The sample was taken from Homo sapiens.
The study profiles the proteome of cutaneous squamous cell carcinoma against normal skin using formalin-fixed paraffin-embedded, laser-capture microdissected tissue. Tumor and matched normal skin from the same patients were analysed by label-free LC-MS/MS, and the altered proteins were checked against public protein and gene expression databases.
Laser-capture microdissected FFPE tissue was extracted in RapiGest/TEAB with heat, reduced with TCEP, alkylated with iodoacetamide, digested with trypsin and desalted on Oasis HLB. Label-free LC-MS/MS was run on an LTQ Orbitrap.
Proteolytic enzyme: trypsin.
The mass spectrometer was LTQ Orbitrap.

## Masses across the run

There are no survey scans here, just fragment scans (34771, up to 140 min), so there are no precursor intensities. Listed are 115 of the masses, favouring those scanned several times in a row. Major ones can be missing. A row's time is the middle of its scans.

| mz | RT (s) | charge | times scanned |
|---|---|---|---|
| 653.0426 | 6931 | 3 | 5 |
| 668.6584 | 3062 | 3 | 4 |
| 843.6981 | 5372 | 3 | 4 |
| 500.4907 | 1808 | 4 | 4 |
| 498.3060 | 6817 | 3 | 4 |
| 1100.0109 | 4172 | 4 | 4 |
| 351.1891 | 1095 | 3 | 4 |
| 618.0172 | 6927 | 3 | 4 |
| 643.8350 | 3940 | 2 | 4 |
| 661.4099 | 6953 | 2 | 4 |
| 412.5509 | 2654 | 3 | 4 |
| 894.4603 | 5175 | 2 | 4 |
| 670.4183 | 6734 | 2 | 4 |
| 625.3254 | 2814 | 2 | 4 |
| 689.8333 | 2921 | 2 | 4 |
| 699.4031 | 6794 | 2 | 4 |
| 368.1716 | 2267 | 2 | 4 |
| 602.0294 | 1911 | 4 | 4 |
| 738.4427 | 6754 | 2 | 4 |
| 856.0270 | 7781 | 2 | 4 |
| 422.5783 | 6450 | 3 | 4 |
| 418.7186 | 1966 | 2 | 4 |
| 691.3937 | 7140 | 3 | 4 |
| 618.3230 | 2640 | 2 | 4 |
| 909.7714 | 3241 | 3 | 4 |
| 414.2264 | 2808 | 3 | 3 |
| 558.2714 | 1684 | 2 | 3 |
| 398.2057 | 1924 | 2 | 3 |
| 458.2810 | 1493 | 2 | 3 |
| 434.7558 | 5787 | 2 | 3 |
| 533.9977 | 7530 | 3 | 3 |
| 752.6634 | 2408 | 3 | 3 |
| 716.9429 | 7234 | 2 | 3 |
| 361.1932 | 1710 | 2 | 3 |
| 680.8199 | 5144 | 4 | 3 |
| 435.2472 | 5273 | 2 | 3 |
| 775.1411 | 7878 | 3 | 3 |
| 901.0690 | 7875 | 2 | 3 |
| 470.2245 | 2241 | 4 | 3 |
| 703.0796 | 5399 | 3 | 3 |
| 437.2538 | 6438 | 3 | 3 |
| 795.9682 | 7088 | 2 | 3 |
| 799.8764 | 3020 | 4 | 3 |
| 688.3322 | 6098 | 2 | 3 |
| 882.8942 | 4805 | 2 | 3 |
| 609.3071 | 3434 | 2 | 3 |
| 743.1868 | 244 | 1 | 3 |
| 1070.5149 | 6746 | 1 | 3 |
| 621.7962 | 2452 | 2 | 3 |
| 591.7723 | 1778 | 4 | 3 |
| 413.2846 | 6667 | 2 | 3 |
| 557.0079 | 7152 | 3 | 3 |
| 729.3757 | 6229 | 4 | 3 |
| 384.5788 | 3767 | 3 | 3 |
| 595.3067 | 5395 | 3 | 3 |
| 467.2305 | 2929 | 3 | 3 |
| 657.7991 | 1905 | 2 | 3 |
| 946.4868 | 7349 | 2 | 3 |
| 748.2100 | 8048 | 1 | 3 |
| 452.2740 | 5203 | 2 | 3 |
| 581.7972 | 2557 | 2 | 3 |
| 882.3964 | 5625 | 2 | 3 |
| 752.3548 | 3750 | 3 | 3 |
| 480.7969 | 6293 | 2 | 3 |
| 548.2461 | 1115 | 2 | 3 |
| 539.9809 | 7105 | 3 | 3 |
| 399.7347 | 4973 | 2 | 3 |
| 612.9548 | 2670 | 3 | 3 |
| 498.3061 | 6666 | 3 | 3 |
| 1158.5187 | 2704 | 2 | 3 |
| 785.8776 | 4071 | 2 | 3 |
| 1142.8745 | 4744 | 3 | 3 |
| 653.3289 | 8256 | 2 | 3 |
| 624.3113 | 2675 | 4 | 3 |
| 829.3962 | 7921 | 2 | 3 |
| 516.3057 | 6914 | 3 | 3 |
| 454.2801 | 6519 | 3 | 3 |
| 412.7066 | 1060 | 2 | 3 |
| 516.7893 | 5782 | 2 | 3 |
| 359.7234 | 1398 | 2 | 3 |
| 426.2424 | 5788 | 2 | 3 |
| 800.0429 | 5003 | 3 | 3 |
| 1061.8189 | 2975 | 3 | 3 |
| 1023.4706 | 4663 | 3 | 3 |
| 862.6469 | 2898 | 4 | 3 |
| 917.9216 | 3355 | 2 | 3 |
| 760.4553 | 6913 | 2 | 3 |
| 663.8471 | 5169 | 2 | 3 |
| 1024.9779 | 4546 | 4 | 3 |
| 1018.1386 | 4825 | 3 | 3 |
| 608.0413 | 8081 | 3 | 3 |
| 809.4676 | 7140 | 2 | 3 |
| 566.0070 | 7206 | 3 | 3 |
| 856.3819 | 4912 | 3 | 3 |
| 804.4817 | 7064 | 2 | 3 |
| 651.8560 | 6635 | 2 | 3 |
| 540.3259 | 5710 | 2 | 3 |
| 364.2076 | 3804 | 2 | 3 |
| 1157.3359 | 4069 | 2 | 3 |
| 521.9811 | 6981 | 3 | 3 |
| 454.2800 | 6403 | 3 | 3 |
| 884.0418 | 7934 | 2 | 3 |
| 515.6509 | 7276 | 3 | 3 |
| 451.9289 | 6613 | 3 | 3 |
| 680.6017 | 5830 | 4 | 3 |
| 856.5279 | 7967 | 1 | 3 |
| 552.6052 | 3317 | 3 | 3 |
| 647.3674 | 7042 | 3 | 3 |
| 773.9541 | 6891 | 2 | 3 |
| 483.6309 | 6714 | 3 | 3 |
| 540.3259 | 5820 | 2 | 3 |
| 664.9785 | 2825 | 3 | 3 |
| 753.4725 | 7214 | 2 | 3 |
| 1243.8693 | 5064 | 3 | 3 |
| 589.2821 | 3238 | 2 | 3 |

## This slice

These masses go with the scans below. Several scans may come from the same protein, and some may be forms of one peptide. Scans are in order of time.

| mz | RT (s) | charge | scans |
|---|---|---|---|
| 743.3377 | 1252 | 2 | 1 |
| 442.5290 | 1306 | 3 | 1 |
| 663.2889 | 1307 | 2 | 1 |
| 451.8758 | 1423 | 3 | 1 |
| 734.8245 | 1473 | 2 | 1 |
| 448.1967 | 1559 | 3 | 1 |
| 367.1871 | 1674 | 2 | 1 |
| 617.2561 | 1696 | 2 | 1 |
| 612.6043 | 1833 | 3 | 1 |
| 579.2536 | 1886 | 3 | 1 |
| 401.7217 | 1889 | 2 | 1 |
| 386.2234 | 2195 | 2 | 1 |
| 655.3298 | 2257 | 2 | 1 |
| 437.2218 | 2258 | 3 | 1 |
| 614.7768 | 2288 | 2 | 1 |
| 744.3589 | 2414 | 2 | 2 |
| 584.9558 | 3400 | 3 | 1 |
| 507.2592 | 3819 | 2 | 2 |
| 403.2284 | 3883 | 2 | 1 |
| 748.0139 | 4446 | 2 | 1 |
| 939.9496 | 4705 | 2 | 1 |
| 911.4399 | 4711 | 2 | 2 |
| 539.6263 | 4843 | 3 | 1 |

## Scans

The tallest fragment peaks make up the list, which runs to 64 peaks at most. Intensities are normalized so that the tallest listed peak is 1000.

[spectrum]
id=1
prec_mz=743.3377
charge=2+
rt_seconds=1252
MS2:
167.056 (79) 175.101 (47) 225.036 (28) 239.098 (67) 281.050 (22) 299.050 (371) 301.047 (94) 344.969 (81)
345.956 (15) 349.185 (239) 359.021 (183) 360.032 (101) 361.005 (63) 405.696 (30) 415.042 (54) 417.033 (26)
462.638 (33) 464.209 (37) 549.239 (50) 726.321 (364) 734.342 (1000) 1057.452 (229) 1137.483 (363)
Shortlist:
1) QGSRHEQAQDSSR 90%
Source protein: Filaggrin (FLG, P20930)
Peaks accounted for:
349.185: y3
464.209: y4
1057.452: y9
1137.483: b10
734.342: p-18^2

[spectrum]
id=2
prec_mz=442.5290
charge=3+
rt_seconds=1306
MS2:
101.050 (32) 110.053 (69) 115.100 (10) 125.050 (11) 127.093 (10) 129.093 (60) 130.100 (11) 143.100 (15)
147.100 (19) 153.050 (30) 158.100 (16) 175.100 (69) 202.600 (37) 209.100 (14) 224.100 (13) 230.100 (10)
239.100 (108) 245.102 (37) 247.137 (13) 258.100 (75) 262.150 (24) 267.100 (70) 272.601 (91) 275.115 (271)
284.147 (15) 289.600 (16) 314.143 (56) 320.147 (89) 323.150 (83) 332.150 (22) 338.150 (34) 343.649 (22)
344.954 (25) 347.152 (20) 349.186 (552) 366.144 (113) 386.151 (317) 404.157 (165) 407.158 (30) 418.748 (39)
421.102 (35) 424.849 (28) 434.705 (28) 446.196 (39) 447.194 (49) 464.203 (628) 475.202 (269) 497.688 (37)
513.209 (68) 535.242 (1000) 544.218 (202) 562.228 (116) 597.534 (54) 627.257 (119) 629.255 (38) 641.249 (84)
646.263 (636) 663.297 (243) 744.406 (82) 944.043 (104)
Shortlist:
1) HHEASTQADSSR 99%
Source protein: Filaggrin (FLG, P20930)
Peaks accounted for:
262.150: y2
349.186: y3
464.203: y4
535.242: y5
475.202: b4
562.228: b5
663.297: b6
332.150: b6^2
446.196: y4-18
646.263: y6-17
323.150: y6-18^2
386.151: b3-18
544.218: b5-18

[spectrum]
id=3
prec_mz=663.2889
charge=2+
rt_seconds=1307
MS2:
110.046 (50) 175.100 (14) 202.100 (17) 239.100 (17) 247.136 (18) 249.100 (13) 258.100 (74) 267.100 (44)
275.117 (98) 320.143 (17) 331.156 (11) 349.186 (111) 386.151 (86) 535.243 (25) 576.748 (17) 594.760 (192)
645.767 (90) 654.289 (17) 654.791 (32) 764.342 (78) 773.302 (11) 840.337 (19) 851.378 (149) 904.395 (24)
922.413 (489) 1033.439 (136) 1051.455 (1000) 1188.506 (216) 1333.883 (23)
Shortlist:
1) HHEASTQADSSR 99%
Source protein: Filaggrin (FLG, P20930)
Peaks accounted for:
535.243: y5
764.342: y7
851.378: y8
922.413: y9
1051.455: y10
1188.506: y11
594.760: y11^2
904.395: y9-18
1033.439: y10-18
386.151: b3-18
654.289: p-18^2

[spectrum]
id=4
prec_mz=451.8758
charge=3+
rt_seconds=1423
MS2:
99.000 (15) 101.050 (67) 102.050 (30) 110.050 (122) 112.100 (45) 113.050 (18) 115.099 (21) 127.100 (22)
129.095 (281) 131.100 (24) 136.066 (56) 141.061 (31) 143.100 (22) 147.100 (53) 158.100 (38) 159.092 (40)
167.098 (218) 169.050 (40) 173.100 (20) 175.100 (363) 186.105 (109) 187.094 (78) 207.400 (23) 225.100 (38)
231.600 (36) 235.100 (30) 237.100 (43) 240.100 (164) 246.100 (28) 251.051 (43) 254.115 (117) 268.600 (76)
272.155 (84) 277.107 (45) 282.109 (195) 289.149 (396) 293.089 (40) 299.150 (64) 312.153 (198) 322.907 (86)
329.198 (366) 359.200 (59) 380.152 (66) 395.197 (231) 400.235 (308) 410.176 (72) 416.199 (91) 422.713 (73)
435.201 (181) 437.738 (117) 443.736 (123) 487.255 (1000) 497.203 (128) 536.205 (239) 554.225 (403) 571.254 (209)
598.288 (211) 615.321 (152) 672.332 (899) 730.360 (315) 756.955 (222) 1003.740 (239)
Shortlist:
1) (+57.02)-HSQSGQGQSAGPR 50%
2) H(+57.02)SQSGQGQSAGPR 15%
3) something else 35%
Source protein: Filaggrin (FLG, P20930), if the peptide is right
Peaks accounted for (top candidate):
329.198: y3
400.235: y4
487.255: y5
615.321: y6
672.332: y7
410.176: b3
497.203: b4
554.225: b5
598.288: y6-17
240.100: b4-18^2

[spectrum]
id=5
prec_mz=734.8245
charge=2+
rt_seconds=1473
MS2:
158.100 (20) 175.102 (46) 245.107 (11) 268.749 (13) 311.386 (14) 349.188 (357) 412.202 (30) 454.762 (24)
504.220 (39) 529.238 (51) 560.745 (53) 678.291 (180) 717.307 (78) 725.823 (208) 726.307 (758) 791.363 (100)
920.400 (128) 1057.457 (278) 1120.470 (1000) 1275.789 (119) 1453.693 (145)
Relative to scan 1, the neutral mass is about 17.03 Da lighter. The peaks in common include that scan's y3 and y9. Shifted by that mass: that scan's b10 to 1120.470.
Shortlist:
1) (-17.03)-QGSRHEQAQDSSR 90%
Source protein: Filaggrin (FLG, P20930)
Peaks accounted for:
349.188: y3
791.363: y7
920.400: y8
1057.457: y9
529.238: y9^2
412.202: b4
678.291: b6
1120.470: b10
560.745: b10^2
725.823: p-18^2
726.307: p-17^2

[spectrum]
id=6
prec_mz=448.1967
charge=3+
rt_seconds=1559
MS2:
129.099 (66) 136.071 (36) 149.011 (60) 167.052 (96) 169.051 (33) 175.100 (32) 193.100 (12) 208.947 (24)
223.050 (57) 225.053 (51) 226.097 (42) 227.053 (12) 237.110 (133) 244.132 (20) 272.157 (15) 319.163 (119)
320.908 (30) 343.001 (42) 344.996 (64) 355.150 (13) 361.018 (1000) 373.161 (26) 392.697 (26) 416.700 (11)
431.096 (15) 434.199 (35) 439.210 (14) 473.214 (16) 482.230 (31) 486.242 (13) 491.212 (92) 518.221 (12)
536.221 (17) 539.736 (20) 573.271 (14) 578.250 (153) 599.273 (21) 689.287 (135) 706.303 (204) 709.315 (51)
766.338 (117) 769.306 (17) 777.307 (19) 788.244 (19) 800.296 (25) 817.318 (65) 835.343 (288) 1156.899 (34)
Shortlist:
1) TYDKEQSGDGSR 99%
Source protein: Filaggrin (FLG, P20930)
Peaks accounted for:
319.163: y3
434.199: y4
491.212: y5
578.250: y6
706.303: y7
835.343: y8
482.230: y9^2
539.736: y10^2
473.214: y5-18
237.110: y5-18^2
689.287: y7-17
817.318: y8-18

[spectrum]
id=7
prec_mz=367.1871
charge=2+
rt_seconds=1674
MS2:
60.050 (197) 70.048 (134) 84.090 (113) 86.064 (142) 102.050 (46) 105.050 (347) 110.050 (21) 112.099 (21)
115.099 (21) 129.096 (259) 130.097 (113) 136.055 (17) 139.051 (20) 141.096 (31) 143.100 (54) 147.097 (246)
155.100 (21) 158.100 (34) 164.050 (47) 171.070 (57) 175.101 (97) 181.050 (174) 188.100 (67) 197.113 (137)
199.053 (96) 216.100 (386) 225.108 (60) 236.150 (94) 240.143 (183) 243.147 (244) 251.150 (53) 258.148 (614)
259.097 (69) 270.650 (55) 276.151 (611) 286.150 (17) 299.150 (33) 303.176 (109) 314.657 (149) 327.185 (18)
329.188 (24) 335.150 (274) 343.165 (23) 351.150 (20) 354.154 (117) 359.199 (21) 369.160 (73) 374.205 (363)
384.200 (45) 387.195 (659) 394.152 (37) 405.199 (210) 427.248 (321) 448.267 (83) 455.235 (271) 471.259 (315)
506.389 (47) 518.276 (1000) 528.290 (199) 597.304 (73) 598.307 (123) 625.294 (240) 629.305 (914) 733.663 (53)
Shortlist:
1) GSALEEK 55%
2) something else 45%
Source protein: Tumor necrosis factor ligand superfamily member 13B (TNFSF13B, Q9Y275), if the peptide is right
Peaks accounted for:
276.151: y2
405.199: y3
518.276: y4
216.100: b3
329.188: b4
258.148: y2-18
387.195: y3-18
188.100: a3

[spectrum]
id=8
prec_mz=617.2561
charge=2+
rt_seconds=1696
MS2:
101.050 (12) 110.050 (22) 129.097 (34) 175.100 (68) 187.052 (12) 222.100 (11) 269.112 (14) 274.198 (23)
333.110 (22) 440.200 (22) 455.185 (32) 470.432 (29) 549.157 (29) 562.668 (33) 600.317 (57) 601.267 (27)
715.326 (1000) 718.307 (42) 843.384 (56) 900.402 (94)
Shortlist: unassigned

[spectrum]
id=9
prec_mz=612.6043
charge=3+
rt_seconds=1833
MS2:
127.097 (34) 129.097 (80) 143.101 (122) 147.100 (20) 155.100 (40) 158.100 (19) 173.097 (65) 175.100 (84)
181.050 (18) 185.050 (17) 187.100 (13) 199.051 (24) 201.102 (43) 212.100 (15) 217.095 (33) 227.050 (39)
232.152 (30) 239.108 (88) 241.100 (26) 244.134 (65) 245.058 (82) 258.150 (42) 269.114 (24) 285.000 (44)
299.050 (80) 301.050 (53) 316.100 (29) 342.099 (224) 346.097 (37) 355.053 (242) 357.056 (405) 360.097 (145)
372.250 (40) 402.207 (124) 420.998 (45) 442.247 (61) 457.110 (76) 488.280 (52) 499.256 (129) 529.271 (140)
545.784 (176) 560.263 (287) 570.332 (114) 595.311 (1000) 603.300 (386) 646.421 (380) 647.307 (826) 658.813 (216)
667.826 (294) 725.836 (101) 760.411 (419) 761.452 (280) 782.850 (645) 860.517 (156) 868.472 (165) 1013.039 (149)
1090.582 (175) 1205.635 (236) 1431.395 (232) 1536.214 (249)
Shortlist:
1) AAEDDEDDDVDTK(+14.02)KQK 45%
2) AAEDDEDDDVDTKK(+14.02)QK 45%
3) something else 10%
Source protein: Prothymosin alpha (PTMA, P06454)
Peaks accounted for (top candidate):
646.421: y5
761.452: y6
860.517: y7
488.280: y8^2
1090.582: y9
545.784: y9^2
603.300: y10^2
667.826: y11^2
782.850: y13^2
258.150: y2-17
658.813: y11-18^2
244.134: a3

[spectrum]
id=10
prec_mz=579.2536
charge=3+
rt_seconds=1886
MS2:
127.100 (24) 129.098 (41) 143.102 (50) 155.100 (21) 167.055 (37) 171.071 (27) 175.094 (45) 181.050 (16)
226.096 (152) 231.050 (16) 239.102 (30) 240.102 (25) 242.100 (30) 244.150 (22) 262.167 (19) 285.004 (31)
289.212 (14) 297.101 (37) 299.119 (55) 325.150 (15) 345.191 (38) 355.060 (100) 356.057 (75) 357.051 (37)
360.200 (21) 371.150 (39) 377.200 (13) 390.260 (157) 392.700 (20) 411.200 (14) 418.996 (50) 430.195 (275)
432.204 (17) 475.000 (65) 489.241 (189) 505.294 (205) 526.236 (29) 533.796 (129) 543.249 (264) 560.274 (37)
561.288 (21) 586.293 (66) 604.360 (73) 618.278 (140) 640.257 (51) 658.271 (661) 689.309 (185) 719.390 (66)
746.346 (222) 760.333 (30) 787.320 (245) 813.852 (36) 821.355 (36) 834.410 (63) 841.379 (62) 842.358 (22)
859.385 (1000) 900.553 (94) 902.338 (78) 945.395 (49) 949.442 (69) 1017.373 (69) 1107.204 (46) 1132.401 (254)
Shortlist: no reliable match

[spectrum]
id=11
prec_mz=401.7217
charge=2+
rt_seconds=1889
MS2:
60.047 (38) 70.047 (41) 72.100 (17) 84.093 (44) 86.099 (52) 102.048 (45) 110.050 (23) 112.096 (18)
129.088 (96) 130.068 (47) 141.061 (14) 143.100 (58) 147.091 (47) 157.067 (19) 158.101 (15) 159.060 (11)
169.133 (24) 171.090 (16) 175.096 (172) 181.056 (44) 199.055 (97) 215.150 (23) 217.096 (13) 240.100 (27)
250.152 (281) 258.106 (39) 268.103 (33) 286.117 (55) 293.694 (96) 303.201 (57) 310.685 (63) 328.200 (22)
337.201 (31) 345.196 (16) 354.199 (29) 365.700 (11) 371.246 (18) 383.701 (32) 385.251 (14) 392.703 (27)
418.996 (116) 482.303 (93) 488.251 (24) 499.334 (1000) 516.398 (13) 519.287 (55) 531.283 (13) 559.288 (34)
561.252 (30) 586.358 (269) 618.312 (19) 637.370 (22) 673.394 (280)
Shortlist:
1) ESSKVPR 85%
2) ESPSVKR 5%
Source protein: PH and SEC7 domain-containing protein 3 (PSD3, Q9NYI0)
Peaks accounted for (top candidate):
371.246: y3
499.334: y4
586.358: y5
673.394: y6
337.201: y6^2
531.283: b5
482.303: y4-17
328.200: y6-18^2

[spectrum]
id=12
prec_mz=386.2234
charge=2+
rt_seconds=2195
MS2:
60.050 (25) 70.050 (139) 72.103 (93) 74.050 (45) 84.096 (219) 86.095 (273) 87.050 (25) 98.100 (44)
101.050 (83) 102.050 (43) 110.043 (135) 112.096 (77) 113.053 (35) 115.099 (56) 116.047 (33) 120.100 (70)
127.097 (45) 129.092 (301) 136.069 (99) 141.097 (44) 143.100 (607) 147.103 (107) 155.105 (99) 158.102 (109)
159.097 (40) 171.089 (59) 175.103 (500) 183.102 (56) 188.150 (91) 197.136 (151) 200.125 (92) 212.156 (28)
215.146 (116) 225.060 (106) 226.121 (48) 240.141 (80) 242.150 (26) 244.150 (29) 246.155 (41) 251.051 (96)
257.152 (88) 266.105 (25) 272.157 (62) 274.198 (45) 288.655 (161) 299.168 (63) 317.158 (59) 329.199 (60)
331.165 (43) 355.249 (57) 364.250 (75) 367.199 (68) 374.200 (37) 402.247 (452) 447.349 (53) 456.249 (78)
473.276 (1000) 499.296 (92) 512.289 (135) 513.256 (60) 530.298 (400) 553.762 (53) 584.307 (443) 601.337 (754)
Shortlist:
1) GIAGQVAR 85%
2) something else 15%
Source protein: cAMP and cAMP-inhibited cGMP 3',5'-cyclic phosphodiesterase 10A (PDE10A, Q9Y233)
Peaks accounted for:
246.155: y2
473.276: y4
530.298: y5
601.337: y6
242.150: b3
299.168: b4
456.249: y4-17
584.307: y6-17
86.095: imm. L/I

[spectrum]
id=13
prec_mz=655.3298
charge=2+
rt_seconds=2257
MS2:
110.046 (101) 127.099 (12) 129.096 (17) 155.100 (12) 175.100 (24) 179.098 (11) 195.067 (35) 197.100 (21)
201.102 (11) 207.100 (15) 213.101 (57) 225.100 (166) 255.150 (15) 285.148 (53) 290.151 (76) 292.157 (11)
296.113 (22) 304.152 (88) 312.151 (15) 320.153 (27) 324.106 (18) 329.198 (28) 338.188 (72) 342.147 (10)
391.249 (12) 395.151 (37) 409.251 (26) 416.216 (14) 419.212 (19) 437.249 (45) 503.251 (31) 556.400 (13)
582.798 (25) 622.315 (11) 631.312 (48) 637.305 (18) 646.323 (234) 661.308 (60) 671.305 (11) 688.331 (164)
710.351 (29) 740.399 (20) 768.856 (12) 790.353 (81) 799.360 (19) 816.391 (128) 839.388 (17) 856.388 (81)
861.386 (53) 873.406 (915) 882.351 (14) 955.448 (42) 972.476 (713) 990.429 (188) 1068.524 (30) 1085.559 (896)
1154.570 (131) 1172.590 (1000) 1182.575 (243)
Shortlist:
1) HSLVGQGQSSGPR 99%
Source protein: Filaggrin (FLG, P20930)
Peaks accounted for:
416.216: y4
503.251: y5
631.312: y6
688.331: y7
816.391: y8
873.406: y9
972.476: y10
1085.559: y11
1172.590: y12
225.100: b2
437.249: b4
622.315: b6
671.305: y7-17
799.360: y8-17
856.388: y9-17
955.448: y10-17
1068.524: y11-17
1154.570: y12-18
197.100: a2
409.251: a4
646.323: p-18^2

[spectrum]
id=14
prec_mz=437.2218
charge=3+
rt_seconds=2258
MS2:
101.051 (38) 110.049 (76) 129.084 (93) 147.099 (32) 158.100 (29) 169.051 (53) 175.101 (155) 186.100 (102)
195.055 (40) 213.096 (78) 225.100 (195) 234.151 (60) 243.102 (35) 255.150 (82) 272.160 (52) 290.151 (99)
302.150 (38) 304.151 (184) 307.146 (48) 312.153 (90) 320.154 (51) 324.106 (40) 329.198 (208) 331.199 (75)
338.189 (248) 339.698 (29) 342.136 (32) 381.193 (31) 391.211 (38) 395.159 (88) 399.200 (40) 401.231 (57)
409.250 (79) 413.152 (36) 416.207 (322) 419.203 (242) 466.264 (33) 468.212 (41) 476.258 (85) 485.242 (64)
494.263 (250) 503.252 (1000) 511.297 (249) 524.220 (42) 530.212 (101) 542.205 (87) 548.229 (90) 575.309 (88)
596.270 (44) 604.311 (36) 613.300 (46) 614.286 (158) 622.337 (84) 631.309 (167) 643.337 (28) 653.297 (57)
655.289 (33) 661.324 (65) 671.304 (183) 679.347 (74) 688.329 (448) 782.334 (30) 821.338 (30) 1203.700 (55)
Same neutral mass as scan 13, in a different charge state and at about the same time. The peaks in common include scan 13's b2, y5, y6 and y7.
Shortlist:
1) HSLVGQGQSSGPR 99%
Source protein: Filaggrin (FLG, P20930)
Peaks accounted for:
329.198: y3
503.252: y5
631.309: y6
688.329: y7
225.100: b2
494.263: b5
622.337: b6
679.347: b7
255.150: y2-17
399.200: y4-17
485.242: y5-18
613.300: y6-18
614.286: y6-17
671.304: y7-17
476.258: b5-18
604.311: b6-18
661.324: b7-18

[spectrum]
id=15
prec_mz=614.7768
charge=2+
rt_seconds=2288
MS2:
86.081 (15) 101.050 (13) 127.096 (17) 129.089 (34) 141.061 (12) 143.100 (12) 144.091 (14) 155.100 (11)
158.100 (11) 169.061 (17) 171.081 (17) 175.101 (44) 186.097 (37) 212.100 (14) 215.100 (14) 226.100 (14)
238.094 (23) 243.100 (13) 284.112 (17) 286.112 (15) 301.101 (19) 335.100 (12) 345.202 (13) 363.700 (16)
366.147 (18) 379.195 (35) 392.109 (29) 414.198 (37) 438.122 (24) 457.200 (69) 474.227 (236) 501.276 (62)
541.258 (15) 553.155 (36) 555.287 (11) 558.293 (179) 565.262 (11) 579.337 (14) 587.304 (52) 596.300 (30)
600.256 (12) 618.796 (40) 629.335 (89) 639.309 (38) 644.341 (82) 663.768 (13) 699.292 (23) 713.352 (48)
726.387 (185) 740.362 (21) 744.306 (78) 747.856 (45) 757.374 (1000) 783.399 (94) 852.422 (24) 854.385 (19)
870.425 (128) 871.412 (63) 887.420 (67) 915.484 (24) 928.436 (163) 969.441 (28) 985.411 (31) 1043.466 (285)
Shortlist:
1) GQDGNP(+15.99)GLP(+15.99)GER 75%
2) something else 25%
Source protein: Collagen alpha-1(VII) chain (COL7A1, Q02388), if the peptide is right
Peaks accounted for:
474.227: y4
587.304: y5
644.341: y6
757.374: y7
379.195: y7^2
871.412: y8
928.436: y9
1043.466: y10
457.200: y4-17
740.362: y7-17
854.385: y8-17
169.061: b2-17

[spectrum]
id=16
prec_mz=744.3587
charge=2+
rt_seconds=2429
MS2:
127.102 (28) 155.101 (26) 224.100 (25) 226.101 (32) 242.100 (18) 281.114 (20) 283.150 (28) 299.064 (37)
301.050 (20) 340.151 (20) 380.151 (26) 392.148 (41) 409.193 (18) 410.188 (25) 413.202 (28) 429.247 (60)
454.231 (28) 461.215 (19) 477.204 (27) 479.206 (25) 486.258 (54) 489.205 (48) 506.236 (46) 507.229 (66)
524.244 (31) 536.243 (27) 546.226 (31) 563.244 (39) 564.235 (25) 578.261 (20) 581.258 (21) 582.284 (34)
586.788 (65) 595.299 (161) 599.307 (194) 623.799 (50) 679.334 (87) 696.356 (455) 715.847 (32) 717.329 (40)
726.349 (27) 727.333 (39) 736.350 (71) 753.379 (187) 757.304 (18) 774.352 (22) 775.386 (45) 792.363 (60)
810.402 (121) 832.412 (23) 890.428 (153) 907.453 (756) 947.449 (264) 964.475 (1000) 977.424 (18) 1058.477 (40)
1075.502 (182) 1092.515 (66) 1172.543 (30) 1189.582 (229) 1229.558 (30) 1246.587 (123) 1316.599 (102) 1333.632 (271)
Shortlist: no confident match

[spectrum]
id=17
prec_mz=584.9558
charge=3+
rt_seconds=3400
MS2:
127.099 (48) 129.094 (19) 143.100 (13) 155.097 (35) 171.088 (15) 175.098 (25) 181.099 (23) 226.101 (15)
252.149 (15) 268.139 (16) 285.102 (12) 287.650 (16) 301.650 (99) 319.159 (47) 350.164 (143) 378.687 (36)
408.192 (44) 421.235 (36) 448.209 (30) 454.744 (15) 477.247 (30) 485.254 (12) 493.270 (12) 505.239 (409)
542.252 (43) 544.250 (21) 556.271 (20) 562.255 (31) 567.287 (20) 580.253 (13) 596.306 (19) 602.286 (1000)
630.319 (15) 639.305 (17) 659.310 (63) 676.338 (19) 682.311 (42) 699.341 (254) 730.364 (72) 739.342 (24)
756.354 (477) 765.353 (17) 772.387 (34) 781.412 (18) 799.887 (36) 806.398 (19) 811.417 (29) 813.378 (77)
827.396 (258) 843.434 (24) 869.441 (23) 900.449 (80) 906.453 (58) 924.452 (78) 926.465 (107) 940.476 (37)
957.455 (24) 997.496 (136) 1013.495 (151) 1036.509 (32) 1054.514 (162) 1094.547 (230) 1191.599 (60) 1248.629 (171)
Shortlist:
1) YPGPTAEPLAGDRPPTGG 35%
2) something else 65%
Source protein: Voltage-dependent P/Q-type calcium channel subunit alpha-1A (CACNA1A, O00555), if the peptide is right
Peaks accounted for:
699.341: y7
756.354: y8
378.687: y8^2
827.396: y9
940.476: y10
813.378: b8
926.465: b9
997.496: b10
1054.514: b11
567.287: y6-17
682.311: y7-17
739.342: y8-17
1036.509: b11-18

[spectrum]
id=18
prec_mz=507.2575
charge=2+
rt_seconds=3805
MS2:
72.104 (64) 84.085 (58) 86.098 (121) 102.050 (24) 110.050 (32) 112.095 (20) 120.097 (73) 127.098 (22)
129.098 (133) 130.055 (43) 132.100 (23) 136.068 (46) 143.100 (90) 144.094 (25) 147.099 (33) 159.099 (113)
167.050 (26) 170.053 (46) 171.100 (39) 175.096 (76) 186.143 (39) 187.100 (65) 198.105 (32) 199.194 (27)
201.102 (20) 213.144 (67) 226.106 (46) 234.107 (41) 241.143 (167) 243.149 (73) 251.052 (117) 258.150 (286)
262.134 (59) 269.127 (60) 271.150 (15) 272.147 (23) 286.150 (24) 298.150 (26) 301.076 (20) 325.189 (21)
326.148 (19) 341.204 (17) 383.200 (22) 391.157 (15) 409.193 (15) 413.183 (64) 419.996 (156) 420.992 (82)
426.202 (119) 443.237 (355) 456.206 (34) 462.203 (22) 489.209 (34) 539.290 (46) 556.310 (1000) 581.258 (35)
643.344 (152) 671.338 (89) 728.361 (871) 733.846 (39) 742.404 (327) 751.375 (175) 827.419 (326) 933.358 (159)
Shortlist:
1) WVGDLPNGR 99%
Source protein: Mucin-like protein 1 (MUCL1, Q96DR8)
Peaks accounted for:
443.237: y4
556.310: y5
671.338: y6
728.361: y7
827.419: y8
286.150: b2
426.202: y4-17
539.290: y5-17
86.098: imm. L/I

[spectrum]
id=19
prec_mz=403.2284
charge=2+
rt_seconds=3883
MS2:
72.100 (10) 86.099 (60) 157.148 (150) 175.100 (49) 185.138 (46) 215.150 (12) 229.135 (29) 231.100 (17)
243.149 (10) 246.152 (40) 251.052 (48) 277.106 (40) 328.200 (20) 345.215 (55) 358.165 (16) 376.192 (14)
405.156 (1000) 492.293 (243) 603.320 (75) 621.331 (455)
Shortlist:
1) ALEFVAR 95%
Source protein: Collagen alpha-3(VI) chain (COL6A3, P12111)
Peaks accounted for:
246.152: y2
492.293: y4
621.331: y5
328.200: y3-17
603.320: y5-18
86.099: imm. L/I

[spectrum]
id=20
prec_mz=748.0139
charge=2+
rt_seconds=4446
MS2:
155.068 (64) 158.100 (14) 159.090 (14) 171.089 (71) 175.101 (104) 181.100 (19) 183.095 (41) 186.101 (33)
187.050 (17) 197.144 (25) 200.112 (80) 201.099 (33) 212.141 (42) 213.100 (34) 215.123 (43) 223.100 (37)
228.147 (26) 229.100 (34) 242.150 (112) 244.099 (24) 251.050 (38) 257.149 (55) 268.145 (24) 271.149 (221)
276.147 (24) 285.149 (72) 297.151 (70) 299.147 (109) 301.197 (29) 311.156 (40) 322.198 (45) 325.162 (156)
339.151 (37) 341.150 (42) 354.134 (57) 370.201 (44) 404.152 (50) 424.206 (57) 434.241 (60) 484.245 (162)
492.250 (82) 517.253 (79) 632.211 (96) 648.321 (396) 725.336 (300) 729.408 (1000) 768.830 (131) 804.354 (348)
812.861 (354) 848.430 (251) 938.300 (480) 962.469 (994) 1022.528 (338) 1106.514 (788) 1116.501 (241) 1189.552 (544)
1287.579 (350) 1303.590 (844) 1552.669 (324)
Shortlist: unidentified

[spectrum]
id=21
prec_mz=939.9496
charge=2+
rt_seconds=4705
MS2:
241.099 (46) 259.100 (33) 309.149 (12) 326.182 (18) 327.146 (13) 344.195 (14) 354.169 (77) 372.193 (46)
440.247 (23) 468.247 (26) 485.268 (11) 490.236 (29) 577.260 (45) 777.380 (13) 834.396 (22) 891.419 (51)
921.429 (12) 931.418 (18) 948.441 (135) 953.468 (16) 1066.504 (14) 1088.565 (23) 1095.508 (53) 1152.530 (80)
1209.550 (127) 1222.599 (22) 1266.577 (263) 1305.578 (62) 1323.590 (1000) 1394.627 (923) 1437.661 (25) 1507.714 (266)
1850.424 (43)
Shortlist:
1) (+57.02)-GGSLLAGGGGFGGGSLSGGGGSR 40%
2) something else 60%
Source protein: Keratin, type I cytoskeletal 15 (KRT15, P19012) (or a close relative), if the peptide is right
Peaks accounted for:
490.236: y6
577.260: y7
777.380: y9
834.396: y10
891.419: y11
948.441: y12
1095.508: y13
1152.530: y14
1209.550: y15
1266.577: y16
1323.590: y17
1394.627: y18
1507.714: y19
259.100: b3
485.268: b5
931.418: y12-17
1305.578: y17-18

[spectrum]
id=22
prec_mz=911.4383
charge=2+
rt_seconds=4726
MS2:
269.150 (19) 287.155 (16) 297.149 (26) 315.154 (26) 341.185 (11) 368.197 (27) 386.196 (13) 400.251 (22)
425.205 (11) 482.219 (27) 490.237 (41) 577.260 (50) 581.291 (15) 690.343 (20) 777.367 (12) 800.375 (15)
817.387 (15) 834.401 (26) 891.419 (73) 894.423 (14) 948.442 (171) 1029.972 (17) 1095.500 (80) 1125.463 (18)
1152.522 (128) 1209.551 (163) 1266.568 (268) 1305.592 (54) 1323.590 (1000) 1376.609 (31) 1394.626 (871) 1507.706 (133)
Shortlist:
1) GGSLLAGGGGFGGGSLSGGGGSR 99%
Source protein: Keratin, type I cytoskeletal 15 (KRT15, P19012) (or a close relative)
Peaks accounted for:
490.237: y6
577.260: y7
690.343: y8
777.367: y9
834.401: y10
891.419: y11
948.442: y12
1095.500: y13
1152.522: y14
1209.551: y15
1266.568: y16
1323.590: y17
1394.626: y18
1507.706: y19
1305.592: y17-18
1376.609: y18-18
297.149: b4-18

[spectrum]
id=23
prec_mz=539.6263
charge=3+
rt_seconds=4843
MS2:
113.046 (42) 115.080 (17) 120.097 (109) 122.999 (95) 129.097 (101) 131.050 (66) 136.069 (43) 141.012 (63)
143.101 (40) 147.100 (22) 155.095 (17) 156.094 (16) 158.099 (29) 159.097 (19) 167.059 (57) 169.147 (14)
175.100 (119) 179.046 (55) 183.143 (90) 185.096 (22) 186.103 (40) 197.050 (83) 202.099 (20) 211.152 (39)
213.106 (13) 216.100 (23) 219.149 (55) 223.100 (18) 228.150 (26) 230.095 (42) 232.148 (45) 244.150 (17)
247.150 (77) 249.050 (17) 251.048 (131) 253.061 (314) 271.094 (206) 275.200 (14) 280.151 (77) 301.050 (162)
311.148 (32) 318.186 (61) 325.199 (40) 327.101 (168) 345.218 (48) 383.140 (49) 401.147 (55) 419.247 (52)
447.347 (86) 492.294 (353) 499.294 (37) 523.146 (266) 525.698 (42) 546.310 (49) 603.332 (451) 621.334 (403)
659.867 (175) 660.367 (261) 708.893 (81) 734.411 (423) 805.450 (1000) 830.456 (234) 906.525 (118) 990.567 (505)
Shortlist:
1) GGSPLNTGKALEFVAR 99%
Source protein: Collagen alpha-3(VI) chain (COL6A3, P12111)
Peaks accounted for:
345.218: y3
492.294: y4
621.334: y5
734.411: y6
805.450: y7
990.567: y9
546.310: y10^2
603.332: y11^2
659.867: y12^2
660.367: y12^2+i

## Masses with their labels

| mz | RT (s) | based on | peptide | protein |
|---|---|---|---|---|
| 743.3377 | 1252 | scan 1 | QGSRHEQAQDSSR | FLG |
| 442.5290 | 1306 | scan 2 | HHEASTQADSSR | FLG |
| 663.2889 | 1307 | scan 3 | HHEASTQADSSR | FLG |
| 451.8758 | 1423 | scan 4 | (+57.02)-HSQSGQGQSAGPR (uncertain) | FLG, if the peptide is right |
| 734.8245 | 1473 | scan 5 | (-17.03)-QGSRHEQAQDSSR | FLG |
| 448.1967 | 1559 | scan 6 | TYDKEQSGDGSR | FLG |
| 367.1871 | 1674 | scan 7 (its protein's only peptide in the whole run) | GSALEEK (uncertain) | TNFSF13B, if the peptide is right (rests on one peptide) |
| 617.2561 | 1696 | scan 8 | unlabelled | - |
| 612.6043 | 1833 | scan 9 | AAEDDEDDDVDTK(+14.02)KQK (site uncertain) | PTMA |
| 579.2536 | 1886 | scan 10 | unlabelled | - |
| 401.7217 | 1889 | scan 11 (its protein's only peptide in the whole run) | ESSKVPR | PSD3 (rests on one peptide) |
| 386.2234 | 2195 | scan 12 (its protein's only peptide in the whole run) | GIAGQVAR | PDE10A (rests on one peptide) |
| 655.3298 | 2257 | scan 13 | HSLVGQGQSSGPR | FLG |
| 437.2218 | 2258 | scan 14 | HSLVGQGQSSGPR | FLG |
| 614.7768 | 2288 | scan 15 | GQDGNP(+15.99)GLP(+15.99)GER (uncertain) | COL7A1, if the peptide is right |
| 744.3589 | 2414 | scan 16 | unlabelled | - |
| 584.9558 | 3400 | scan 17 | YPGPTAEPLAGDRPPTGG (only a guess) | CACNA1A, if the peptide is right |
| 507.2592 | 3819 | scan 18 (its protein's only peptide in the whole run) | WVGDLPNGR | MUCL1 (rests on one peptide) |
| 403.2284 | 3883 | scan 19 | ALEFVAR | COL6A3 |
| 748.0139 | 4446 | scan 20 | unlabelled | - |
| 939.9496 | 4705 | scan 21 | (+57.02)-GGSLLAGGGGFGGGSLSGGGGSR (only a guess) | KRT15 (or a close relative), if the peptide is right |
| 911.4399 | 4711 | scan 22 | GGSLLAGGGGFGGGSLSGGGGSR | KRT15 (or a close relative) |
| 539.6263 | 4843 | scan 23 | GGSPLNTGKALEFVAR | COL6A3 |

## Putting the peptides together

- Scans 1, 2, 3, 5, 6, 13 and 14: 4 peptides of Filaggrin (FLG, P20930). These scans cover residues 2193-2204, 2222-2234, 2763-2775 and 3506-3517 of its 4061 residues. Scan 4 may belong here too.
- Scans 19 and 23: 2 peptides of Collagen alpha-3(VI) chain (COL6A3, P12111). These scans cover residues 1510-1525 of its 3177 residues.